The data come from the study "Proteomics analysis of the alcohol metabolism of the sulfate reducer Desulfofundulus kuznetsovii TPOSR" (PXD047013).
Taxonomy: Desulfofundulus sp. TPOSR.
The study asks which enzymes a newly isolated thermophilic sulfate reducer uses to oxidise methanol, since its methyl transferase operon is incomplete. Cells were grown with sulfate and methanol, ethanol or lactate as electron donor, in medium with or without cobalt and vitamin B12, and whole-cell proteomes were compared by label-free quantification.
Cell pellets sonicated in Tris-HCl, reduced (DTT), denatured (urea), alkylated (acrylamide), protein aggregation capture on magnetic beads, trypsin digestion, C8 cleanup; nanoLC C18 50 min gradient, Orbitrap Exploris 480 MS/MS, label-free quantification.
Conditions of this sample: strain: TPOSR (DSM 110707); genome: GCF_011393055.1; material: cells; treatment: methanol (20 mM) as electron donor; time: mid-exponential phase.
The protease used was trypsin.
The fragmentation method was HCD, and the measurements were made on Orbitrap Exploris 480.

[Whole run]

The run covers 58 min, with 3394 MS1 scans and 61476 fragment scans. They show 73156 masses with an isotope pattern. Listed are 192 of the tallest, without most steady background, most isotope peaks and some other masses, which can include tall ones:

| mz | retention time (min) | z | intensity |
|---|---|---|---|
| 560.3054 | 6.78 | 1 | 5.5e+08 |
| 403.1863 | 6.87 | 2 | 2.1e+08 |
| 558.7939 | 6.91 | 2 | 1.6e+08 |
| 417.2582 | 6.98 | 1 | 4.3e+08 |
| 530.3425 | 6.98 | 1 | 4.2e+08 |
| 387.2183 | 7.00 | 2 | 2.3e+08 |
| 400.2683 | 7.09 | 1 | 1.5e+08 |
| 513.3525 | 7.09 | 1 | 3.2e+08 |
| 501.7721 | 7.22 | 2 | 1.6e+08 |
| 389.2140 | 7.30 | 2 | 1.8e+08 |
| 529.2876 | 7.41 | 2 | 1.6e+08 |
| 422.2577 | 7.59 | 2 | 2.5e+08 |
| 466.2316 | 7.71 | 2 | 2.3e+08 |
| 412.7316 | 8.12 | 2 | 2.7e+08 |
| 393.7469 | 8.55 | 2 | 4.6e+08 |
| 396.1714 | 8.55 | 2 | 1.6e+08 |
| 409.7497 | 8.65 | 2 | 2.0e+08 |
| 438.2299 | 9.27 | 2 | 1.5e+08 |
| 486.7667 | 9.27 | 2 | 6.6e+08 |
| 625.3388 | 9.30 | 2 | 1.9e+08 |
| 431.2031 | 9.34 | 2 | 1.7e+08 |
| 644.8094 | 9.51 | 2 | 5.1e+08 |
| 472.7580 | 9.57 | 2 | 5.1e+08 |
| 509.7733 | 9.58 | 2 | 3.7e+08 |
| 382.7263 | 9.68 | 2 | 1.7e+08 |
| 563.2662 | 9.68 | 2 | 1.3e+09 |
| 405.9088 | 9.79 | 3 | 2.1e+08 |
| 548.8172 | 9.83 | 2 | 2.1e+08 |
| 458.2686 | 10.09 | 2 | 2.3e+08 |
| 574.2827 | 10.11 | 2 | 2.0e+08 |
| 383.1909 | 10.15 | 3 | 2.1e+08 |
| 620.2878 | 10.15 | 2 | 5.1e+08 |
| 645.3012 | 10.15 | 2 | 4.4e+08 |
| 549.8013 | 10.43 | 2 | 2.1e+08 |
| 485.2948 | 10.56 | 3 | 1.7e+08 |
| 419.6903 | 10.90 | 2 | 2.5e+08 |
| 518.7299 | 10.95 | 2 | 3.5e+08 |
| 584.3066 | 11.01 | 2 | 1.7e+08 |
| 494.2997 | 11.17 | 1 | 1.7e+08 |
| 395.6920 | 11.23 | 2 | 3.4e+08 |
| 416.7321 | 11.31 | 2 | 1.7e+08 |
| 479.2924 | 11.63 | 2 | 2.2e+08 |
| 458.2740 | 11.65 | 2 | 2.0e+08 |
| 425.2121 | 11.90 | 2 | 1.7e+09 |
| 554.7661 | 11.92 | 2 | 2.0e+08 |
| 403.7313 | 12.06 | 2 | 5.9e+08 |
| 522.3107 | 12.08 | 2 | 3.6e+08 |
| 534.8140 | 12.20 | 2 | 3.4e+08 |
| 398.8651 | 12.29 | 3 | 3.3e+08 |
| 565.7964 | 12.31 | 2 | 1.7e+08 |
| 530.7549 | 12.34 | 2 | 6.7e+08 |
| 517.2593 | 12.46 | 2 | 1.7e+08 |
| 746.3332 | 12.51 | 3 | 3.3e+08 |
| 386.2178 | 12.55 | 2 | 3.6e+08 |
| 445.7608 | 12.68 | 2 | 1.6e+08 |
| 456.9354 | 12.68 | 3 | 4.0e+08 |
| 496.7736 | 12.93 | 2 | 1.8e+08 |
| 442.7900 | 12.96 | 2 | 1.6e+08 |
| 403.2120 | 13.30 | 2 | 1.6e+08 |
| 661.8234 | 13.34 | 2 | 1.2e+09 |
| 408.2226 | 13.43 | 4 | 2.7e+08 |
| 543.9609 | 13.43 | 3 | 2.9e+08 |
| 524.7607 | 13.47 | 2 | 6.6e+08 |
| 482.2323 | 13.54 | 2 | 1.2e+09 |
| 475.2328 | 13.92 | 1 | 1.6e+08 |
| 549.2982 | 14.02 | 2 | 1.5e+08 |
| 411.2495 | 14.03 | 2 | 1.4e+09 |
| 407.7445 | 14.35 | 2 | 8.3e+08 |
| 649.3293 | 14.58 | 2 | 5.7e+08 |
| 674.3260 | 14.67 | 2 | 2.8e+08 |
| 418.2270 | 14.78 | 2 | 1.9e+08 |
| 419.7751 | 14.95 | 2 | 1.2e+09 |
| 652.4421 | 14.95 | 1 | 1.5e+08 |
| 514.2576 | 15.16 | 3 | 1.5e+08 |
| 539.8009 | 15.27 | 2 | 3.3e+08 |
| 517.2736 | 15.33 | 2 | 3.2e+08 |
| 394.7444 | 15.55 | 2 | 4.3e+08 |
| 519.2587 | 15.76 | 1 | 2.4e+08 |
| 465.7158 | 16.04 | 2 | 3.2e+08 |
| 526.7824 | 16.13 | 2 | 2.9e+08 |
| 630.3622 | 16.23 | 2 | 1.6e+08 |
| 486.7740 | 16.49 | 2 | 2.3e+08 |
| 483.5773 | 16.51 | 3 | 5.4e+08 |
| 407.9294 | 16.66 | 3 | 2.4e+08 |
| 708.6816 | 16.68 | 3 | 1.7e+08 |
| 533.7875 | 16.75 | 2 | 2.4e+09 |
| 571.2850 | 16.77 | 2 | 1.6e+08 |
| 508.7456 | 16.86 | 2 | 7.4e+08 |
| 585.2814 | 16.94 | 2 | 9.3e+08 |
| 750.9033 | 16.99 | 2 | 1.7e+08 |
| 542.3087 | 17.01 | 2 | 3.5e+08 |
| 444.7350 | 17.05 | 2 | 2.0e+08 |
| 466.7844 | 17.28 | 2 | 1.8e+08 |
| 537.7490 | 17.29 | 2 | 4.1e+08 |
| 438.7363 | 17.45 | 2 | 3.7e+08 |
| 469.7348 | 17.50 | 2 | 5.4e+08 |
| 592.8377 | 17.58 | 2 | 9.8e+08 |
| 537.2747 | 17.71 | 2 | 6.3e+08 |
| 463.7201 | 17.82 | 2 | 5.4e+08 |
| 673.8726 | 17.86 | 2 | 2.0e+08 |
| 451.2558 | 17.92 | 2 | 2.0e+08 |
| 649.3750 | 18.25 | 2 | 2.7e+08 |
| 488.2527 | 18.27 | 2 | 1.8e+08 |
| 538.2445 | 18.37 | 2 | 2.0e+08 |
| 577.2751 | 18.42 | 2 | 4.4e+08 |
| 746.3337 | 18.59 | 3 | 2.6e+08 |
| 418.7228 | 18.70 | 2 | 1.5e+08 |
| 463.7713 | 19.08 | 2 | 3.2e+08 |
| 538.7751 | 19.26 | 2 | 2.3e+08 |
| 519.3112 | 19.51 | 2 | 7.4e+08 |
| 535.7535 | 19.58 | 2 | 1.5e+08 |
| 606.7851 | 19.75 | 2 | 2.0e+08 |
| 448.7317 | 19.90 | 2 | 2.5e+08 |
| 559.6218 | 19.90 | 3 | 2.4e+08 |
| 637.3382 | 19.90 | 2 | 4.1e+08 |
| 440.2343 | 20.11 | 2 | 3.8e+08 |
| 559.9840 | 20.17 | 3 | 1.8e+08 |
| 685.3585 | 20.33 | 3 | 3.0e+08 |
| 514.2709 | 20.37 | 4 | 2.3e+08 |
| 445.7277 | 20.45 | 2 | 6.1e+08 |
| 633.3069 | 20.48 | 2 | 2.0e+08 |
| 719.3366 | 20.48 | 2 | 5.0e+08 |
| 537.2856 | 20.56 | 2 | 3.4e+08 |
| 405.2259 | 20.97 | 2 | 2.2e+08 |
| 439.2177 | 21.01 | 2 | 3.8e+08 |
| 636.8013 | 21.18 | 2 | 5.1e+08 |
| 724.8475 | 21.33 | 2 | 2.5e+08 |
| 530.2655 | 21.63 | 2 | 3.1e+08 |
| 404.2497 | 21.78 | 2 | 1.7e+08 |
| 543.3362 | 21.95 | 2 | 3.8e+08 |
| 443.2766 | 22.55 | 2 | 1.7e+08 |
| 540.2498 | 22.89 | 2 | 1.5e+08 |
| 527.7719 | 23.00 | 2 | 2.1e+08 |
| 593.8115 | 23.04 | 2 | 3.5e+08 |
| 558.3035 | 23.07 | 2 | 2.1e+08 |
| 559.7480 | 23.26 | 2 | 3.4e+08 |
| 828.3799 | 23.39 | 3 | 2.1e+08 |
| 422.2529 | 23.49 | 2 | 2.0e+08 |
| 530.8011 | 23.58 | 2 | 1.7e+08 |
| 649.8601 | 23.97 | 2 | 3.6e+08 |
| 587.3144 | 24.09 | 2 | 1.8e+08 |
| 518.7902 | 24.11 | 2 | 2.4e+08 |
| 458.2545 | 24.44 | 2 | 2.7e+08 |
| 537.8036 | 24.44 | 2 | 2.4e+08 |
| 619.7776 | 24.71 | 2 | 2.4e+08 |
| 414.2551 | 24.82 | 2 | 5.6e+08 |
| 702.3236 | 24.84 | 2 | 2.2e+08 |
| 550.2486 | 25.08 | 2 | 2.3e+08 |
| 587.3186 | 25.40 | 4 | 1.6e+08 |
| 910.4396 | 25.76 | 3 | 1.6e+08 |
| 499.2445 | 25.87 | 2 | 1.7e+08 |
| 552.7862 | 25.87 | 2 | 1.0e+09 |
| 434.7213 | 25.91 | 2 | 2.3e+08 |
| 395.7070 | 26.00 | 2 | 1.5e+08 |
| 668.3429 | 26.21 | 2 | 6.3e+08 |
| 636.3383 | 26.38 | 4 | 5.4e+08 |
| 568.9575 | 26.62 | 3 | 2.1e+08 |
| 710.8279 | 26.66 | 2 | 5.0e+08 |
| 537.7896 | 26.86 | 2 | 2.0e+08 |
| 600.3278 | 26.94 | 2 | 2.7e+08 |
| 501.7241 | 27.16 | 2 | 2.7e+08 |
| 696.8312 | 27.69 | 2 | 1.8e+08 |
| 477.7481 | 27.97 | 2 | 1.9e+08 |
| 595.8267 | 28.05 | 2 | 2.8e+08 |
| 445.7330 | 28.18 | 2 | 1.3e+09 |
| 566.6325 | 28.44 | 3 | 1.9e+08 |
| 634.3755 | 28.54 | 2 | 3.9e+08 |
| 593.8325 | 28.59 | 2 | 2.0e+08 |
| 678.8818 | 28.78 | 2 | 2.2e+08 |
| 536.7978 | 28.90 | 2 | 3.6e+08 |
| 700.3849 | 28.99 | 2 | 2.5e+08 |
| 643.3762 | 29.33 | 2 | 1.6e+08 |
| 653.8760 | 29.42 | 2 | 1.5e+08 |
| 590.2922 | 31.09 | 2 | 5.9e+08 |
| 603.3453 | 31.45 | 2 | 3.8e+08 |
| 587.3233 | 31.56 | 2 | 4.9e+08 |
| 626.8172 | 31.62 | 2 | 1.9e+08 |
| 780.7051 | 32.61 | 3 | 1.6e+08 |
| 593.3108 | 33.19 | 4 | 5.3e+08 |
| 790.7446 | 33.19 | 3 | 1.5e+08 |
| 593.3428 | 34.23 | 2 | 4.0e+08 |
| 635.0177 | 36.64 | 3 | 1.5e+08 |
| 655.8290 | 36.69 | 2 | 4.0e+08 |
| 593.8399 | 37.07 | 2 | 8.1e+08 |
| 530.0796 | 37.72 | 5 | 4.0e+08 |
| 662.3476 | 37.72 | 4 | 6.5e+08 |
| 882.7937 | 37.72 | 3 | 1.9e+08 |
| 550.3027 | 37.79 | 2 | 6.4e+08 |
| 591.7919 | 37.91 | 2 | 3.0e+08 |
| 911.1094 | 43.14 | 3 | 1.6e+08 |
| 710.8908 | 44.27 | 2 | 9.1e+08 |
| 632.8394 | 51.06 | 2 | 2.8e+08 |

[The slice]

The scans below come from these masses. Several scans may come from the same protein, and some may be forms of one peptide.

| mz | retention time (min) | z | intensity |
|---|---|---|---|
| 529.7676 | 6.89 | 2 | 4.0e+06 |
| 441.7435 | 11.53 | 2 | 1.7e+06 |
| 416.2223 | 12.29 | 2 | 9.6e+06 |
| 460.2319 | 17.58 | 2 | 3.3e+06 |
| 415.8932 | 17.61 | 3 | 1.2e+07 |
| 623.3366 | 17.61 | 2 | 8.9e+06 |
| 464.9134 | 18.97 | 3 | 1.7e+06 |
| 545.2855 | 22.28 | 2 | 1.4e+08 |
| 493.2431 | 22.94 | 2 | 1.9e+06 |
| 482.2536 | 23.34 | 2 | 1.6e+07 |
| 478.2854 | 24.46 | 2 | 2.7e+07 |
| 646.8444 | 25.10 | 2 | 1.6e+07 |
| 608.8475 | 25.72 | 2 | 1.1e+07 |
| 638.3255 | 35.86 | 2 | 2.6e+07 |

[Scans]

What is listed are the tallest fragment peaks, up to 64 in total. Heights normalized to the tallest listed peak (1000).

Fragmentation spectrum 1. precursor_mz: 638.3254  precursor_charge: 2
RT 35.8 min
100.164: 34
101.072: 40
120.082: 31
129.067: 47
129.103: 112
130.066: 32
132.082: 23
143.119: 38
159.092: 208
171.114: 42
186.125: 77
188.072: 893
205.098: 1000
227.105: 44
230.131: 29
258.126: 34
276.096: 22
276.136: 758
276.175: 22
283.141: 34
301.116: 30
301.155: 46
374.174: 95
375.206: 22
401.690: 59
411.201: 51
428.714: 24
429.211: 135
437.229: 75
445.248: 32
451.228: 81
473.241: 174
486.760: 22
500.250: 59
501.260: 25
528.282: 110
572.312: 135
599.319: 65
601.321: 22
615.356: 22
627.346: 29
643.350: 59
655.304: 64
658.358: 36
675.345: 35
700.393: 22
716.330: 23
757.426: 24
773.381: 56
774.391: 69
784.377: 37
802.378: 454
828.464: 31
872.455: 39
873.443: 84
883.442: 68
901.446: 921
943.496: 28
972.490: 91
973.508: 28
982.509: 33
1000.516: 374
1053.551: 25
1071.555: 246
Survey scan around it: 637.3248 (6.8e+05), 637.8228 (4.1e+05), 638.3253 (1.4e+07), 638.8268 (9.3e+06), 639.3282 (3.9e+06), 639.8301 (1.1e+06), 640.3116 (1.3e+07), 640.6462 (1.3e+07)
Peak labels:
* 205.098 = y1
* 276.136 = y2
* 375.206 = y3
* 129.067 = b2
* 301.116 = b4
* 429.211 = b5
* 655.304 = b7
* 802.378 = b8
* 401.690 = b8++
* 901.446 = b9
* 451.228 = b9++
* 1000.516 = b10
* 1071.555 = b11
* 258.126 = y2-H2O
* 411.201 = b5-H2O
* 883.442 = b9-H2O
* 982.509 = b10-H2O
* 1053.551 = b11-H2O
* 101.072 = a2
* 143.119 = int. VA-CO
* 171.114 = int. VA
* 186.125 = int. GK
* 227.105 = int. PE
* 301.155 = int. DGK
* 374.174 = int. PEF
* 473.241 = int. PEFV
* 572.312 = int. PEFVV
* 643.350 = int. PEFVVA
* 120.082 = immonium F
* 159.092 = immonium W
Candidate: GADGKPEFVVAW (0.99)
From: Uncharacterized 2Fe-2 and 4Fe-4S clusters-containing protein, contains DUF4445 domain (SAMN02745219_02136, A0A1M6HWW1, Desulfofundulus thermosubterraneus)

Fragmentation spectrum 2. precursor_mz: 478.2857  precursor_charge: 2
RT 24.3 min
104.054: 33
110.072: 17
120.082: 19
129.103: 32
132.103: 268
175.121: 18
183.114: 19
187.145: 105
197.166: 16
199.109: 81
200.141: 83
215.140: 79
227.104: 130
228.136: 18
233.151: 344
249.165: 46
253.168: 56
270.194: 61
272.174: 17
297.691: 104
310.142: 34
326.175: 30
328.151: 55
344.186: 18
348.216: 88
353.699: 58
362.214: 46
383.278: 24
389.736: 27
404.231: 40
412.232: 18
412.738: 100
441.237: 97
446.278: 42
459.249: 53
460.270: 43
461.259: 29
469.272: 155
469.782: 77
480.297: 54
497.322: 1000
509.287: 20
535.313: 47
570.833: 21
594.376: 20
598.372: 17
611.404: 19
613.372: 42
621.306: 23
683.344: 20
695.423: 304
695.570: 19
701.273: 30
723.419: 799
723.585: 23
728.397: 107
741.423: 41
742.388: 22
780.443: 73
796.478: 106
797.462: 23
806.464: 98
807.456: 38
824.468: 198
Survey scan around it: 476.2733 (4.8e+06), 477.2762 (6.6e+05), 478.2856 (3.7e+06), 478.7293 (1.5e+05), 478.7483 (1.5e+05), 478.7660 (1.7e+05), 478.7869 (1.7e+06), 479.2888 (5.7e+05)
Peak labels:
* 132.103 = y1
* 233.151 = y2
* 459.249 = y4
* 270.194 = b2
* 383.278 = b3
* 497.322 = b4
* 249.165 = b4++
* 594.376 = b5
* 297.691 = b5++
* 723.419 = b6
* 362.214 = b6++
* 824.468 = b7
* 412.738 = b7++
* 215.140 = y2-H2O
* 344.186 = y3-H2O
* 441.237 = y4-H2O
* 253.168 = b2-NH3
* 480.297 = b4-NH3
* 353.699 = b6-NH3++
* 806.464 = b7-H2O
* 695.423 = a6
* 796.478 = a7
* 199.109 = int. PE-CO
* 200.141 = int. IN-CO
* 227.104 = int. PE
* 228.136 = int. IN
* 310.142 = int. PET-H2O
* 328.151 = int. PET
Candidate: IRINPETL (0.99)
From: Uncharacterized 2Fe-2 and 4Fe-4S clusters-containing protein, contains DUF4445 domain (SAMN02745219_02136, A0A1M6HWW1, Desulfofundulus thermosubterraneus)

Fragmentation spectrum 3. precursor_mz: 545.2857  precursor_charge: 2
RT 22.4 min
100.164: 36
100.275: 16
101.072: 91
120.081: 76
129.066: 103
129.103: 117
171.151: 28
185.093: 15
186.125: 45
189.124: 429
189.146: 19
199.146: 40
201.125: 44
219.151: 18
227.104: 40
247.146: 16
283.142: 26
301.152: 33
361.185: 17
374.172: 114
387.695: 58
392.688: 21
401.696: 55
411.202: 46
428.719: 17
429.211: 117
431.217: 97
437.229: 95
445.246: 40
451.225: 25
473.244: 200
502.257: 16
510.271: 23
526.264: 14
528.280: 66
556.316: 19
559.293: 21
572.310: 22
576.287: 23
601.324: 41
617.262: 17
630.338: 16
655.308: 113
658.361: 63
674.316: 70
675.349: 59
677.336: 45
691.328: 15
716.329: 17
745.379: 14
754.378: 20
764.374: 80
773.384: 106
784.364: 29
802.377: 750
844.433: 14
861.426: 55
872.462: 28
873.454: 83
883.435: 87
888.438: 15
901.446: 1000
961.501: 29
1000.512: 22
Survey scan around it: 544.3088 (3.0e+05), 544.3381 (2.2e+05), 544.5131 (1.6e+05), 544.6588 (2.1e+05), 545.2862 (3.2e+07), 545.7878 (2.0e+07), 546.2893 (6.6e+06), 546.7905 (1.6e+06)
Compared with scan 1, the neutral mass is about 186.08 Da lighter. The peaks in common include that scan's b2, b5, b7, b8, b8++, b9, b9++ and b10. Moved by the same mass: that scan's y3 to 189.124 (y2 here).
Peak labels:
* 189.124 = y2
* 961.501 = y9
* 129.066 = b2
* 429.211 = b5
* 526.264 = b6
* 655.308 = b7
* 802.377 = b8
* 401.696 = b8++
* 901.446 = b9
* 451.225 = b9++
* 1000.512 = b10
* 411.202 = b5-H2O
* 784.364 = b8-H2O
* 392.688 = b8-H2O++
* 883.435 = b9-H2O
* 101.072 = a2
* 873.454 = a9
* 171.151 = int. VV-CO
* 186.125 = int. GK
* 199.146 = int. VV
* 219.151 = int. FV-CO
* 227.104 = int. PE
* 247.146 = int. FV
* 301.152 = int. DGK
* 374.172 = int. PEF
* 473.244 = int. PEFV
* 572.310 = int. PEFVV
* 120.081 = immonium F
Candidate: GADGKPEFVVA (0.99)
From: Uncharacterized 2Fe-2 and 4Fe-4S clusters-containing protein, contains DUF4445 domain (SAMN02745219_02136, A0A1M6HWW1, Desulfofundulus thermosubterraneus)

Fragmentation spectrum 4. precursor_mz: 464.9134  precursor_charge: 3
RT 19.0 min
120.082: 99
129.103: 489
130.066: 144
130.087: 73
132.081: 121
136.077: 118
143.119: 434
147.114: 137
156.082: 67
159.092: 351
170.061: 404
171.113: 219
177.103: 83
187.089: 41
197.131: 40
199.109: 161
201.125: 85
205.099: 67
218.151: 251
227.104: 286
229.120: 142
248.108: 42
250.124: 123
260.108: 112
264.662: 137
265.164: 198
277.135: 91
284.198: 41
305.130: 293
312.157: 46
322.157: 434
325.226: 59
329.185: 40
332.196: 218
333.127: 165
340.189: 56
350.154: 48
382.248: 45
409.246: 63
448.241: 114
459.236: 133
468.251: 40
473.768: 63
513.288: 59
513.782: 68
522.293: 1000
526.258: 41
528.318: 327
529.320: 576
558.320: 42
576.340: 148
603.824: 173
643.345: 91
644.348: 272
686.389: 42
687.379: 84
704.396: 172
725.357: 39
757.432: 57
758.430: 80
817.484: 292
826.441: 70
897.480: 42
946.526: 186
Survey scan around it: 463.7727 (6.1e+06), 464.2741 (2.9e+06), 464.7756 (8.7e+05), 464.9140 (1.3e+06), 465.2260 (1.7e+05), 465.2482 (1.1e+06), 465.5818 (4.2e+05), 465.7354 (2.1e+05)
Peak labels:
* 147.114 = y1
* 218.151 = y2
* 448.241 = y4
* 576.340 = y5
* 704.396 = y6
* 817.484 = y7
* 409.246 = y7++
* 946.526 = y8
* 473.768 = y8++
* 522.293 = y9++
* 603.824 = y10++
* 350.154 = b2
* 129.103 = y1-H2O
* 130.087 = y1-NH3
* 201.125 = y2-NH3
* 329.185 = y3-H2O
* 558.320 = y5-H2O
* 686.389 = y6-H2O
* 687.379 = y6-NH3
* 513.288 = y9-H2O++
* 513.782 = y9-NH3++
* 322.157 = a2
* 459.236 = prec-NH3+++
* 199.109 = int. PE-CO
* 227.104 = int. PE
* 340.189 = int. PEI
* 468.251 = int. PEIQ
* 136.077 = immonium Y
* 159.092 = immonium W
Candidate: WYPEIQKTEAK (0.99)
From: Uncharacterized 2Fe-2 and 4Fe-4S clusters-containing protein, contains DUF4445 domain (SAMN02745219_02136, A0A1M6HWW1, Desulfofundulus thermosubterraneus)

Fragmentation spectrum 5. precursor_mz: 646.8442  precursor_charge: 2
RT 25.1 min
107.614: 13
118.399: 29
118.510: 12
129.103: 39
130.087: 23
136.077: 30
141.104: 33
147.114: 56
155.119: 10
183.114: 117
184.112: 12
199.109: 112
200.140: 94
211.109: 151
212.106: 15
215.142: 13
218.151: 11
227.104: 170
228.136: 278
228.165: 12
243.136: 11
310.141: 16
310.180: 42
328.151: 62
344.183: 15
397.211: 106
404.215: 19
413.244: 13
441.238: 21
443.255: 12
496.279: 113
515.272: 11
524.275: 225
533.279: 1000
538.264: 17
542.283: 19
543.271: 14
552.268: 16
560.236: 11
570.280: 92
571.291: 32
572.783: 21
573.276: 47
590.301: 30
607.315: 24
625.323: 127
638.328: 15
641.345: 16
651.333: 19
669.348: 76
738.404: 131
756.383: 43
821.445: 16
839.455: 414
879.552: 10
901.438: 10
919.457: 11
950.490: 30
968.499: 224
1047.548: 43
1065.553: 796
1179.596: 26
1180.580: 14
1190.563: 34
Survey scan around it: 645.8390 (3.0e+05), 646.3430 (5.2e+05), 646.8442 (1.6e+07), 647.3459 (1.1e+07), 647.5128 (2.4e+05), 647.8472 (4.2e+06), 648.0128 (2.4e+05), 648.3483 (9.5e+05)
Peak labels:
* 147.114 = y1
* 310.180 = y2
* 397.211 = y3
* 496.279 = y4
* 625.323 = y5
* 738.404 = y6
* 839.455 = y7
* 968.499 = y8
* 1065.553 = y9
* 533.279 = y9++
* 1179.596 = y10
* 590.301 = y10++
* 228.136 = b2
* 129.103 = y1-H2O
* 130.087 = y1-NH3
* 607.315 = y5-H2O
* 821.445 = y7-H2O
* 950.490 = y8-H2O
* 1047.548 = y9-H2O
* 524.275 = y9-H2O++
* 211.109 = b2-NH3
* 651.333 = b6-NH3
* 200.140 = a2
* 638.328 = prec-NH3++
* 199.109 = int. PE-CO
* 215.142 = int. TL
* 227.104 = int. PE
* 243.136 = int. LE
* 310.141 = int. PET-H2O
* 328.151 = int. PET
* 344.183 = int. ETL
* 441.238 = int. PETL
* 443.255 = int. TLEV
* 570.280 = int. PETLE
* 669.348 = int. PETLEV
* 136.077 = immonium Y
Candidate: INPETLEVSYK (0.99)
From: Uncharacterized 2Fe-2 and 4Fe-4S clusters-containing protein, contains DUF4445 domain (SAMN02745219_02136, A0A1M6HWW1, Desulfofundulus thermosubterraneus)

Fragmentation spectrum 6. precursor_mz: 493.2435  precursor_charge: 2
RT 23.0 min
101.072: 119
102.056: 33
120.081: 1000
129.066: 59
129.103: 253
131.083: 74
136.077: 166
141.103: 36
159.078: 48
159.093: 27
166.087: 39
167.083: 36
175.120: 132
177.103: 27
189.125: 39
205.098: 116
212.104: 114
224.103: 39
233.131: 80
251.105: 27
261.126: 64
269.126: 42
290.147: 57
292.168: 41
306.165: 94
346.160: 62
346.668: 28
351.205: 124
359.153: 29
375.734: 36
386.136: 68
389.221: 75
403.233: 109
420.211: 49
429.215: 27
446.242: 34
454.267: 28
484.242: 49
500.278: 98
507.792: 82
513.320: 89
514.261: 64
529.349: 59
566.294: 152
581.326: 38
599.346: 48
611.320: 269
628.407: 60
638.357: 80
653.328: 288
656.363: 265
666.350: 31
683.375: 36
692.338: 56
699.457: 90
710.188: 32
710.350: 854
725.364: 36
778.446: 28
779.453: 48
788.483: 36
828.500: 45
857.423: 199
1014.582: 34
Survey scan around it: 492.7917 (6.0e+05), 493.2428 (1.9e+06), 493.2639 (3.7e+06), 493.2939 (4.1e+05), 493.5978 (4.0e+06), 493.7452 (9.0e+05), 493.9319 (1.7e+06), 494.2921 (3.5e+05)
Peak labels:
* 175.120 = y1
* 290.147 = y2
* 403.233 = y3
* 566.294 = y4
* 653.328 = y5
* 710.350 = y6
* 857.423 = y7
* 429.215 = y7++
* 129.066 = b2
* 692.338 = y6-H2O
* 346.668 = y6-H2O++
* 420.211 = y7-H2O++
* 101.072 = a2
* 484.242 = prec-H2O++
* 177.103 = int. FG-CO
* 205.098 = int. FG
* 251.105 = int. SY
* 120.081 = immonium F
* 136.077 = immonium Y
Candidate: GAFGSYIDR (0.99)
From: Uncharacterized 2Fe-2 and 4Fe-4S clusters-containing protein, contains DUF4445 domain (SAMN02745219_02136, A0A1M6HWW1, Desulfofundulus thermosubterraneus)

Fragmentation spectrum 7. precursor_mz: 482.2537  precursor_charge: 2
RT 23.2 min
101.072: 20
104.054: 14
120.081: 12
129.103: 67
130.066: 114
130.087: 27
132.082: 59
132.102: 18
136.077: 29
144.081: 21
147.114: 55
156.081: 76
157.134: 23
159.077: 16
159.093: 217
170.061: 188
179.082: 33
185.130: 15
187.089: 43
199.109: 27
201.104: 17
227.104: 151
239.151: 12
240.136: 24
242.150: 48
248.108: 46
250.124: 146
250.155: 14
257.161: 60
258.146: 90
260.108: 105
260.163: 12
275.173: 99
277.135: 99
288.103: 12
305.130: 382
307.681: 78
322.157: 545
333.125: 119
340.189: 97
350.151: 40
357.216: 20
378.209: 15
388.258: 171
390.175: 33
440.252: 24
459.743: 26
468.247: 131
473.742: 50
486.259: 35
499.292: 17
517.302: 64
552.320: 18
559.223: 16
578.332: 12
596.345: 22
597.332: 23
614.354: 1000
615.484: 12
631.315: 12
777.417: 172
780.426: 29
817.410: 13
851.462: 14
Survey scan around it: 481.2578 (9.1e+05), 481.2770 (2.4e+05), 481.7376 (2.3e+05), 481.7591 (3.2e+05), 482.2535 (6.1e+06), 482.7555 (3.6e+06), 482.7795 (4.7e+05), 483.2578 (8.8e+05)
Compared with scan 4, this peptide measures about 429.23 Da lighter. Recurring here: scan 4's b2 and y1. Shifted by that mass, divided by the ion's charge: that scan's y6 to 275.173 (y2 here), y7 to 388.258 (y3 here), y8 to 517.302 (y4 here), y9++ to 307.681 (y5++ here).
Peak labels:
* 147.114 = y1
* 275.173 = y2
* 388.258 = y3
* 517.302 = y4
* 614.354 = y5
* 307.681 = y5++
* 777.417 = y6
* 350.151 = b2
* 129.103 = y1-H2O
* 130.087 = y1-NH3
* 257.161 = y2-H2O
* 258.146 = y2-NH3
* 499.292 = y4-H2O
* 596.345 = y5-H2O
* 597.332 = y5-NH3
* 322.157 = a2
* 473.742 = prec-NH3++
* 199.109 = int. PE-CO
* 227.104 = int. PE
* 242.150 = int. IQ
* 340.189 = int. PEI
* 468.247 = int. PEIQ
* 101.072 = immonium Q
* 136.077 = immonium Y
* 159.093 = immonium W
Candidate: WYPEIQK (0.99)
From: Uncharacterized 2Fe-2 and 4Fe-4S clusters-containing protein, contains DUF4445 domain (SAMN02745219_02136, A0A1M6HWW1, Desulfofundulus thermosubterraneus)

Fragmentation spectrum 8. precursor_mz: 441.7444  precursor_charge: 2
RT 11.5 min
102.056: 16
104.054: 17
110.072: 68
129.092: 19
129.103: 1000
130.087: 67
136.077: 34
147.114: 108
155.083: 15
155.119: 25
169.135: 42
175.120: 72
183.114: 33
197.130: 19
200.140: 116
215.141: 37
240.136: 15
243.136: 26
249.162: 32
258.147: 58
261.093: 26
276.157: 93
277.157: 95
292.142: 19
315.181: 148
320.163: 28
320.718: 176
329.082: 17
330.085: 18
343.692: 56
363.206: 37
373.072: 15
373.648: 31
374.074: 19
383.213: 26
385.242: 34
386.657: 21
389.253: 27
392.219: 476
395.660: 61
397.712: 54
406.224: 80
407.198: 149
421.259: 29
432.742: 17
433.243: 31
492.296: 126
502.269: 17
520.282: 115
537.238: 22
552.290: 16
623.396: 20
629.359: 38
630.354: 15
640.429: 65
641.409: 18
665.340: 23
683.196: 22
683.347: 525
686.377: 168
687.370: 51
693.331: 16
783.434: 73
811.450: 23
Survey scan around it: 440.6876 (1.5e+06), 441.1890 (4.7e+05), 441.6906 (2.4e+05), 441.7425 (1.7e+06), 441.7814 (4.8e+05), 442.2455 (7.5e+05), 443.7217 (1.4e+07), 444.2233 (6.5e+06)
Peak labels:
* 147.114 = y1
* 276.157 = y2
* 407.198 = y3
* 520.282 = y4
* 683.347 = y5
* 811.450 = y6
* 406.224 = y6++
* 200.140 = b2
* 363.206 = b3
* 129.103 = y1-H2O
* 130.087 = y1-NH3
* 258.147 = y2-H2O
* 502.269 = y4-H2O
* 665.340 = y5-H2O
* 397.712 = y6-NH3++
* 183.114 = b2-NH3
* 432.742 = prec-H2O++
* 537.238 = int. YLME
* 102.056 = immonium E
* 104.054 = immonium M
* 136.077 = immonium Y
Candidate: AKYLMEK (0.99)
From: Uncharacterized 2Fe-2 and 4Fe-4S clusters-containing protein, contains DUF4445 domain (SAMN02745219_02136, A0A1M6HWW1, Desulfofundulus thermosubterraneus)

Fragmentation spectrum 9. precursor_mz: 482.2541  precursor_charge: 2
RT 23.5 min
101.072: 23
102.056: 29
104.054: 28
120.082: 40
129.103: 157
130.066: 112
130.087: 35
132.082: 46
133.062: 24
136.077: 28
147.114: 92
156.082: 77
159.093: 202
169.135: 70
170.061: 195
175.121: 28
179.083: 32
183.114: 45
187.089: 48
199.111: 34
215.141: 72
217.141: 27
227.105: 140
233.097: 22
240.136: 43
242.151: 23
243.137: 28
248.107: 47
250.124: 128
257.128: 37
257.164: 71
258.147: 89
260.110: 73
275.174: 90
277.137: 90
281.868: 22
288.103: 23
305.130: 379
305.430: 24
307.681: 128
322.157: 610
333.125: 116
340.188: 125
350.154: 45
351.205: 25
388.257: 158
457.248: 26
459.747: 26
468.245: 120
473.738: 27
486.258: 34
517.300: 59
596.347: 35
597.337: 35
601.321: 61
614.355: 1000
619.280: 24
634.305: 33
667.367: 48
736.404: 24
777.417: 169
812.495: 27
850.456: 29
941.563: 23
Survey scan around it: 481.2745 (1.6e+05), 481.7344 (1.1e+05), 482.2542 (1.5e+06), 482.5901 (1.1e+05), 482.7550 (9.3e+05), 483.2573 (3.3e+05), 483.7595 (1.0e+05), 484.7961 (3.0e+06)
The same precursor as scan 7 and at about the same time. The peaks in common include scan 7's b2, y1, y2, y3, y4, y5, y5++ and y6.
Peak labels:
* 147.114 = y1
* 275.174 = y2
* 388.257 = y3
* 517.300 = y4
* 614.355 = y5
* 307.681 = y5++
* 777.417 = y6
* 350.154 = b2
* 129.103 = y1-H2O
* 130.087 = y1-NH3
* 257.164 = y2-H2O
* 258.147 = y2-NH3
* 596.347 = y5-H2O
* 597.337 = y5-NH3
* 322.157 = a2
* 473.738 = prec-NH3++
* 199.111 = int. PE-CO
* 215.141 = int. EI-CO
* 227.105 = int. PE
* 242.151 = int. IQ
* 243.137 = int. EI
* 340.188 = int. PEI
* 468.245 = int. PEIQ
* 101.072 = immonium Q
* 102.056 = immonium E
* 136.077 = immonium Y
* 159.093 = immonium W
Candidate: WYPEIQK (0.99)
From: Uncharacterized 2Fe-2 and 4Fe-4S clusters-containing protein, contains DUF4445 domain (SAMN02745219_02136, A0A1M6HWW1, Desulfofundulus thermosubterraneus)

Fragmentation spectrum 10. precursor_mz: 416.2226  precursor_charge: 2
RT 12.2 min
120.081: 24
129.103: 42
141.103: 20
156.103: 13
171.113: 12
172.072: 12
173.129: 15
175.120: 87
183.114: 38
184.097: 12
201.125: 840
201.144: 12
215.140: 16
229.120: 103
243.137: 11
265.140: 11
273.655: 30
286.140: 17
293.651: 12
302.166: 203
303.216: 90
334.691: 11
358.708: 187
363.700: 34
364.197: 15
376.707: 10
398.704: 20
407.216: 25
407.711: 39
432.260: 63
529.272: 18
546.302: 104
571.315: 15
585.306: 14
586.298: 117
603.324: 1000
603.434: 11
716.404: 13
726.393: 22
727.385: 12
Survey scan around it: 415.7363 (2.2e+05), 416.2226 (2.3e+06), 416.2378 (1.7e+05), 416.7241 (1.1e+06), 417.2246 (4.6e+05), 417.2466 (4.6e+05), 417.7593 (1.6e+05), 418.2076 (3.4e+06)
Peak labels:
* 175.120 = y1
* 303.216 = y2
* 432.260 = y3
* 546.302 = y4
* 273.655 = y4++
* 603.324 = y5
* 302.166 = y5++
* 716.404 = y6
* 358.708 = y6++
* 229.120 = b2
* 286.140 = b3
* 529.272 = y4-NH3
* 265.140 = y4-NH3++
* 586.298 = y5-NH3
* 293.651 = y5-NH3++
* 201.125 = a2
* 407.216 = prec-H2O++
* 407.711 = prec-NH3++
* 171.113 = int. LG
* 172.072 = int. GN
Candidate: DLGNEKR (0.99)
From: Uncharacterized 2Fe-2 and 4Fe-4S clusters-containing protein, contains DUF4445 domain (SAMN02745219_02136, A0A1M6HWW1, Desulfofundulus thermosubterraneus)

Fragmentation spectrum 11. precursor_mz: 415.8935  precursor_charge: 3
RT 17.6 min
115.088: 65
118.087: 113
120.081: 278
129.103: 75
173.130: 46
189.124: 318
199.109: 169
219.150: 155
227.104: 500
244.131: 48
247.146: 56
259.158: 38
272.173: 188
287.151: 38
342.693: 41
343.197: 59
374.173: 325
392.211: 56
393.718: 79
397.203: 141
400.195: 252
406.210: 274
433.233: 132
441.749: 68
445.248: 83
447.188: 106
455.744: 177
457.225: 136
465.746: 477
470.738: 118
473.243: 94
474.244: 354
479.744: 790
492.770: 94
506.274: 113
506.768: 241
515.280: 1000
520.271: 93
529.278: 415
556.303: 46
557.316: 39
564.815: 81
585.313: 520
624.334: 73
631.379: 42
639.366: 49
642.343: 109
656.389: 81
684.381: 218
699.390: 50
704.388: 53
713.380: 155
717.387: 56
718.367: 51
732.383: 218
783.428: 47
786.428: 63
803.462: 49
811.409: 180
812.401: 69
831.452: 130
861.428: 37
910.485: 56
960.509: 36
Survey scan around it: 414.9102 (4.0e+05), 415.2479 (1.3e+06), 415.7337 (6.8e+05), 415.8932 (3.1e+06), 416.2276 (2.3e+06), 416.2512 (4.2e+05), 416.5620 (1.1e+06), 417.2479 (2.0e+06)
Against scan 3, this peptide measures about 156.10 Da heavier. Recurring here: scan 3's y2. Shifted by that mass, divided by the ion's charge: scan 3's b5 to 585.313 (b6 here), b7 to 811.409 (b8 here), b8++ to 479.744 (b9++ here), b9++ to 529.278 (b10++ here).
Peak labels:
* 189.124 = y2
* 400.195 = b4
* 585.313 = b6
* 811.409 = b8
* 406.210 = b8++
* 479.744 = b9++
* 529.278 = b10++
* 397.203 = b8-H2O++
* 470.738 = b9-H2O++
* 520.271 = b10-H2O++
* 557.316 = a6
* 374.173 = int. PEF
* 473.243 = int. PEFV
* 120.081 = immonium F
Candidate: RGADGKPEFVVA (0.85)
From: Uncharacterized 2Fe-2 and 4Fe-4S clusters-containing protein, contains DUF4445 domain (SAMN02745219_02136, A0A1M6HWW1, Desulfofundulus thermosubterraneus)

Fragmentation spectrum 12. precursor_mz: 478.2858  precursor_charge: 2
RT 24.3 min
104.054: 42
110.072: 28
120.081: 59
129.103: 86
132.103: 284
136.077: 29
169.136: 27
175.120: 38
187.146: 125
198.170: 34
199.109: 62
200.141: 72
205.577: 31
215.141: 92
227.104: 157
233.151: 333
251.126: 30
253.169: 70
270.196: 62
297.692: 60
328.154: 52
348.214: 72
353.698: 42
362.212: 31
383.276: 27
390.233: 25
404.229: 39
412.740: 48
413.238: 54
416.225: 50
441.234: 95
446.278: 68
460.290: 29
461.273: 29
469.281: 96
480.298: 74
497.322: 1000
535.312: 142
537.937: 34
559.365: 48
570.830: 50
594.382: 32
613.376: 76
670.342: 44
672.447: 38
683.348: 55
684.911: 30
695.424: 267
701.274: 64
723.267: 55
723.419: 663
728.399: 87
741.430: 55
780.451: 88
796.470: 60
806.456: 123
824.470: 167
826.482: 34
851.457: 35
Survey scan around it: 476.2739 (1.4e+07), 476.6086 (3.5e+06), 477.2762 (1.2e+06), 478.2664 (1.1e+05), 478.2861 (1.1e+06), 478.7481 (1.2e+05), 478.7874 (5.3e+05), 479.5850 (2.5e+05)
Same precursor as scan 2 and at about the same time. The peaks in common include that scan's b5, b5++, b6, b6++, b7, b7++, y1 and y2.
Peak labels:
* 132.103 = y1
* 233.151 = y2
* 270.196 = b2
* 383.276 = b3
* 497.322 = b4
* 594.382 = b5
* 297.692 = b5++
* 723.419 = b6
* 362.212 = b6++
* 824.470 = b7
* 412.740 = b7++
* 215.141 = y2-H2O
* 441.234 = y4-H2O
* 253.169 = b2-NH3
* 480.298 = b4-NH3
* 353.698 = b6-NH3++
* 806.456 = b7-H2O
* 404.229 = b7-NH3++
* 695.424 = a6
* 796.470 = a7
* 469.281 = prec-H2O++
* 199.109 = int. PE-CO
* 227.104 = int. PE
* 328.154 = int. PET
Candidate: IRINPETL (0.99)
From: Uncharacterized 2Fe-2 and 4Fe-4S clusters-containing protein, contains DUF4445 domain (SAMN02745219_02136, A0A1M6HWW1, Desulfofundulus thermosubterraneus)

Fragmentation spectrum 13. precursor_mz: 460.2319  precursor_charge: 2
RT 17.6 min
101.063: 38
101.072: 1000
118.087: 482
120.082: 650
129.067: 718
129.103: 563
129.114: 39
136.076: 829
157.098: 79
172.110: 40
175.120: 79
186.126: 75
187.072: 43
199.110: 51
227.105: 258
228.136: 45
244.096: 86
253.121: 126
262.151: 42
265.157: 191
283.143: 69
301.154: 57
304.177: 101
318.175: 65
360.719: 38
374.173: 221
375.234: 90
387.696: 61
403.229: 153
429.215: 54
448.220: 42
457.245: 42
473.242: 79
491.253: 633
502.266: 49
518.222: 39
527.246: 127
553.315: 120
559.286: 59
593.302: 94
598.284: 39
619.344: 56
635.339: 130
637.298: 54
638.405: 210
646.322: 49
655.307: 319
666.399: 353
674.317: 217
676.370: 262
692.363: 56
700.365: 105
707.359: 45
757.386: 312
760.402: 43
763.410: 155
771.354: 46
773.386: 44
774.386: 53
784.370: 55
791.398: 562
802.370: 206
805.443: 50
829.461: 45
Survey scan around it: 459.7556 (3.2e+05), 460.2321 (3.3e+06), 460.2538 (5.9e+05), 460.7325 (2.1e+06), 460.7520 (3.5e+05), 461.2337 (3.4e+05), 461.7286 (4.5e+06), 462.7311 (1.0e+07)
Against scan 3, this peptide measures about 170.11 Da lighter. The peaks in common include that scan's b2, b5, b7 and b8. Moved by the same mass: that scan's y9 to 791.398 (y7 here).
Peak labels:
* 118.087 = y1
* 265.157 = y2
* 491.253 = y4
* 619.344 = y5
* 676.370 = y6
* 791.398 = y7
* 129.067 = b2
* 244.096 = b3
* 429.215 = b5
* 655.307 = b7
* 802.370 = b8
* 473.242 = y4-H2O
* 773.386 = y7-H2O
* 637.298 = b7-H2O
* 784.370 = b8-H2O
* 101.072 = a2
* 774.386 = a8
* 186.126 = int. GK
* 187.072 = int. AD
* 199.110 = int. PE-CO
* 227.105 = int. PE
* 301.154 = int. DGK
* 374.173 = int. PEF
* 502.266 = int. KPEF
* 120.082 = immonium F
Candidate: GADGKPEFV (0.99)
From: Uncharacterized 2Fe-2 and 4Fe-4S clusters-containing protein, contains DUF4445 domain (SAMN02745219_02136, A0A1M6HWW1, Desulfofundulus thermosubterraneus)

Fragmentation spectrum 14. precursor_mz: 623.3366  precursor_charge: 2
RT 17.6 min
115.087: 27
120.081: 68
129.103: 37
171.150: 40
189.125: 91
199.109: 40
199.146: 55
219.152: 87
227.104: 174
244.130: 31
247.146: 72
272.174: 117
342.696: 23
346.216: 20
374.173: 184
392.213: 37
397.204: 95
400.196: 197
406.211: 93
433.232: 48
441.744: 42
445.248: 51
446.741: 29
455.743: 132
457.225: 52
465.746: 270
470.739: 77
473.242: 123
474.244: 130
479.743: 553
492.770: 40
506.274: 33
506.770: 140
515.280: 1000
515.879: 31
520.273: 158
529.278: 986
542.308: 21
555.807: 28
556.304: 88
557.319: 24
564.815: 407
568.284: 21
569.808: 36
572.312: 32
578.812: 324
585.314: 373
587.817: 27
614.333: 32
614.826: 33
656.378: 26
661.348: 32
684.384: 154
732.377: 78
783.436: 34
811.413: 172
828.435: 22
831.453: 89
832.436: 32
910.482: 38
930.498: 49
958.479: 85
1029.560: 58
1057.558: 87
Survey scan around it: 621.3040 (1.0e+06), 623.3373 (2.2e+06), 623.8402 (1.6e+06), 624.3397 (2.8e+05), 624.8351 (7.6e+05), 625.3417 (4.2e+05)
Same neutral mass as scan 11, at another charge and at about the same time. Recurring here: that scan's b4, b6, b8, b8++, b9++, b10++ and y2.
Peak labels:
* 189.125 = y2
* 400.196 = b4
* 585.314 = b6
* 811.413 = b8
* 406.211 = b8++
* 958.479 = b9
* 479.743 = b9++
* 1057.558 = b10
* 529.278 = b10++
* 578.812 = b11++
* 568.284 = b6-NH3
* 397.204 = b8-H2O++
* 470.739 = b9-H2O++
* 520.273 = b10-H2O++
* 569.808 = b11-H2O++
* 557.319 = a6
* 1029.560 = a10
* 614.333 = prec-H2O++
* 614.826 = prec-NH3++
* 171.150 = int. VV-CO
* 199.109 = int. PE-CO
* 199.146 = int. VV
* 219.152 = int. FV-CO
* 227.104 = int. PE
* 247.146 = int. FV
* 346.216 = int. FVV
* 374.173 = int. PEF
* 473.242 = int. PEFV
* 572.312 = int. PEFVV
* 120.081 = immonium F
Candidate: RGADGKPEFVVA (0.99)
From: Uncharacterized 2Fe-2 and 4Fe-4S clusters-containing protein, contains DUF4445 domain (SAMN02745219_02136, A0A1M6HWW1, Desulfofundulus thermosubterraneus)

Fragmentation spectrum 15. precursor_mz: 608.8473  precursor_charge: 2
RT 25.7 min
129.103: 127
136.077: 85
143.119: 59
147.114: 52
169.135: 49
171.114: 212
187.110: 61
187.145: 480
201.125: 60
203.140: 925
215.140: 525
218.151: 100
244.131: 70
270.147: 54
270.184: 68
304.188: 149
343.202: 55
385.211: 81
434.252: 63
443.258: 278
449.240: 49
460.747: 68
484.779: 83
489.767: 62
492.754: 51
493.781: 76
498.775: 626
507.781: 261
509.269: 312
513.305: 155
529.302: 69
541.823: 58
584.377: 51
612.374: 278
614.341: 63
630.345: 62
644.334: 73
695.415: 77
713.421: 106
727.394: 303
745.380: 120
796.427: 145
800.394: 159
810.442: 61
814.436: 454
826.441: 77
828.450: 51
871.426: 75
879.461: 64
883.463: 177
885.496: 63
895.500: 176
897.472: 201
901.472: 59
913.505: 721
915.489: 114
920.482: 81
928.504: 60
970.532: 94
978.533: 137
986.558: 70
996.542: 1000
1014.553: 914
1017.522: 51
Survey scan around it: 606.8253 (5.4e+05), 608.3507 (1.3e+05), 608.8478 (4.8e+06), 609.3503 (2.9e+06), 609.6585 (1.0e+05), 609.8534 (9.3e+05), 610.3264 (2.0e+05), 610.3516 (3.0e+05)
Peak labels:
* 203.140 = y2
* 304.188 = y3
* 171.114 = b2
* 270.184 = b3
* 385.211 = b4
* 513.305 = b5
* 612.374 = b6
* 814.436 = b8
* 913.505 = b9
* 1014.553 = b10
* 507.781 = b10++
* 796.427 = b8-H2O
* 895.500 = b9-H2O
* 996.542 = b10-H2O
* 498.775 = b10-H2O++
* 143.119 = a2
* 584.377 = a6
* 986.558 = a10
* 187.110 = int. SV
* 187.145 = int. TL-CO
* 201.125 = int. VT
* 215.140 = int. TL
* 244.131 = int. DK
* 343.202 = int. VDK
Candidate: LGVDKVDSVTLA (0.99)
From: Uncharacterized 2Fe-2 and 4Fe-4S clusters-containing protein, contains DUF4445 domain (SAMN02745219_02136, A0A1M6HWW1, Desulfofundulus thermosubterraneus)

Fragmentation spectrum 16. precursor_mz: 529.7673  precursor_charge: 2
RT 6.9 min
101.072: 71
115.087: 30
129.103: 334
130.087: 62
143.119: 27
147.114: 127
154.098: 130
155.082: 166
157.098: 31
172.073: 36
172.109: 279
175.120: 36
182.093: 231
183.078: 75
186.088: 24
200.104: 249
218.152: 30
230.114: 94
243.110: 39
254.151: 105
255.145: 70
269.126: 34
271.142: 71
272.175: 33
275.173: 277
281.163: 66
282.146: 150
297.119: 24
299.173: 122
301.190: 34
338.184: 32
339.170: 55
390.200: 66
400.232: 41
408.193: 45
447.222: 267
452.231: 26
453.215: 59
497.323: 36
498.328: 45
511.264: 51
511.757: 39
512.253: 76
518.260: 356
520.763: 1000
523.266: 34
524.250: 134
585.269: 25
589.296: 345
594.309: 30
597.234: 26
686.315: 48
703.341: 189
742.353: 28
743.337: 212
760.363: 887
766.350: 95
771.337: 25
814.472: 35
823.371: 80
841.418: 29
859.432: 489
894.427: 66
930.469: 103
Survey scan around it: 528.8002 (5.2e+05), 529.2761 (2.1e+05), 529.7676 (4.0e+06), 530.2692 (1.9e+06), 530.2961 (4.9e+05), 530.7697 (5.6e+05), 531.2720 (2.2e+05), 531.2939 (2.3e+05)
Peak labels:
* 147.114 = y1
* 218.152 = y2
* 275.173 = y3
* 390.200 = y4
* 447.222 = y5
* 518.260 = y6
* 589.296 = y7
* 703.341 = y8
* 760.363 = y9
* 859.432 = y10
* 930.469 = y11
* 200.104 = b2
* 299.173 = b3
* 129.103 = y1-H2O
* 130.087 = y1-NH3
* 686.315 = y8-NH3
* 742.353 = y9-H2O
* 743.337 = y9-NH3
* 841.418 = y10-H2O
* 182.093 = b2-H2O
* 183.078 = b2-NH3
* 281.163 = b3-H2O
* 282.146 = b3-NH3
* 338.184 = b4-H2O
* 339.170 = b4-NH3
* 452.231 = b5-H2O
* 453.215 = b5-NH3
* 523.266 = b6-H2O
* 524.250 = b6-NH3
* 594.309 = b7-H2O
* 766.350 = b9-H2O
* 823.371 = b10-H2O
* 101.072 = a1
* 172.109 = a2
* 520.763 = prec-H2O++
* 157.098 = int. VG
* 172.073 = int. GN
* 186.088 = int. NA
* 243.110 = int. GNA
* 271.142 = int. VGN
Candidate: QAVGNAAGDGAK (0.99)
From: Uncharacterized 2Fe-2 and 4Fe-4S clusters-containing protein, contains DUF4445 domain (SAMN02745219_02136, A0A1M6HWW1, Desulfofundulus thermosubterraneus)

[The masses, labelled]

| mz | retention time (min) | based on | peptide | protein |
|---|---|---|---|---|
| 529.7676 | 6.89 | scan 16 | QAVGNAAGDGAK | Uncharacterized 2Fe-2 and 4Fe-4S clusters-containing protein, contains DUF4445 domain (A0A1M6HWW1) |
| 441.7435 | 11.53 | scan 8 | AKYLMEK | Uncharacterized 2Fe-2 and 4Fe-4S clusters-containing protein, contains DUF4445 domain (A0A1M6HWW1) |
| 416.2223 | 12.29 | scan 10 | DLGNEKR | Uncharacterized 2Fe-2 and 4Fe-4S clusters-containing protein, contains DUF4445 domain (A0A1M6HWW1) |
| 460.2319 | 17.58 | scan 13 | GADGKPEFV | Uncharacterized 2Fe-2 and 4Fe-4S clusters-containing protein, contains DUF4445 domain (A0A1M6HWW1) |
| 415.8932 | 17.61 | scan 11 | RGADGKPEFVVA | Uncharacterized 2Fe-2 and 4Fe-4S clusters-containing protein, contains DUF4445 domain (A0A1M6HWW1) |
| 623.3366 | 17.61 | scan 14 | RGADGKPEFVVA | Uncharacterized 2Fe-2 and 4Fe-4S clusters-containing protein, contains DUF4445 domain (A0A1M6HWW1) |
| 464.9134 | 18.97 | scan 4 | WYPEIQKTEAK | Uncharacterized 2Fe-2 and 4Fe-4S clusters-containing protein, contains DUF4445 domain (A0A1M6HWW1) |
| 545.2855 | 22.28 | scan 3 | GADGKPEFVVA | Uncharacterized 2Fe-2 and 4Fe-4S clusters-containing protein, contains DUF4445 domain (A0A1M6HWW1) |
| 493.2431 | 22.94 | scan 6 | GAFGSYIDR | Uncharacterized 2Fe-2 and 4Fe-4S clusters-containing protein, contains DUF4445 domain (A0A1M6HWW1) |
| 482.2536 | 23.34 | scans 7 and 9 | WYPEIQK | Uncharacterized 2Fe-2 and 4Fe-4S clusters-containing protein, contains DUF4445 domain (A0A1M6HWW1) |
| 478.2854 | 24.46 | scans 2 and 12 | IRINPETL | Uncharacterized 2Fe-2 and 4Fe-4S clusters-containing protein, contains DUF4445 domain (A0A1M6HWW1) |
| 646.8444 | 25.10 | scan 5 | INPETLEVSYK | Uncharacterized 2Fe-2 and 4Fe-4S clusters-containing protein, contains DUF4445 domain (A0A1M6HWW1) |
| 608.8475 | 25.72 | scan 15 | LGVDKVDSVTLA | Uncharacterized 2Fe-2 and 4Fe-4S clusters-containing protein, contains DUF4445 domain (A0A1M6HWW1) |
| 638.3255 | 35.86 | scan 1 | GADGKPEFVVAW | Uncharacterized 2Fe-2 and 4Fe-4S clusters-containing protein, contains DUF4445 domain (A0A1M6HWW1) |

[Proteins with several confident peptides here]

- Scans 1, 2, 3, 4, 5, 6, 7, 8, 9, 10, 11, 12, 13, 14, 15 and 16: 13 peptides of Uncharacterized 2Fe-2 and 4Fe-4S clusters-containing protein, contains DUF4445 domain (SAMN02745219_02136, A0A1M6HWW1, Desulfofundulus thermosubterraneus). These scans cover residues 387-393, 424-436, 443-453, 490-502, 533-560 and 578-589 of its 649 residues.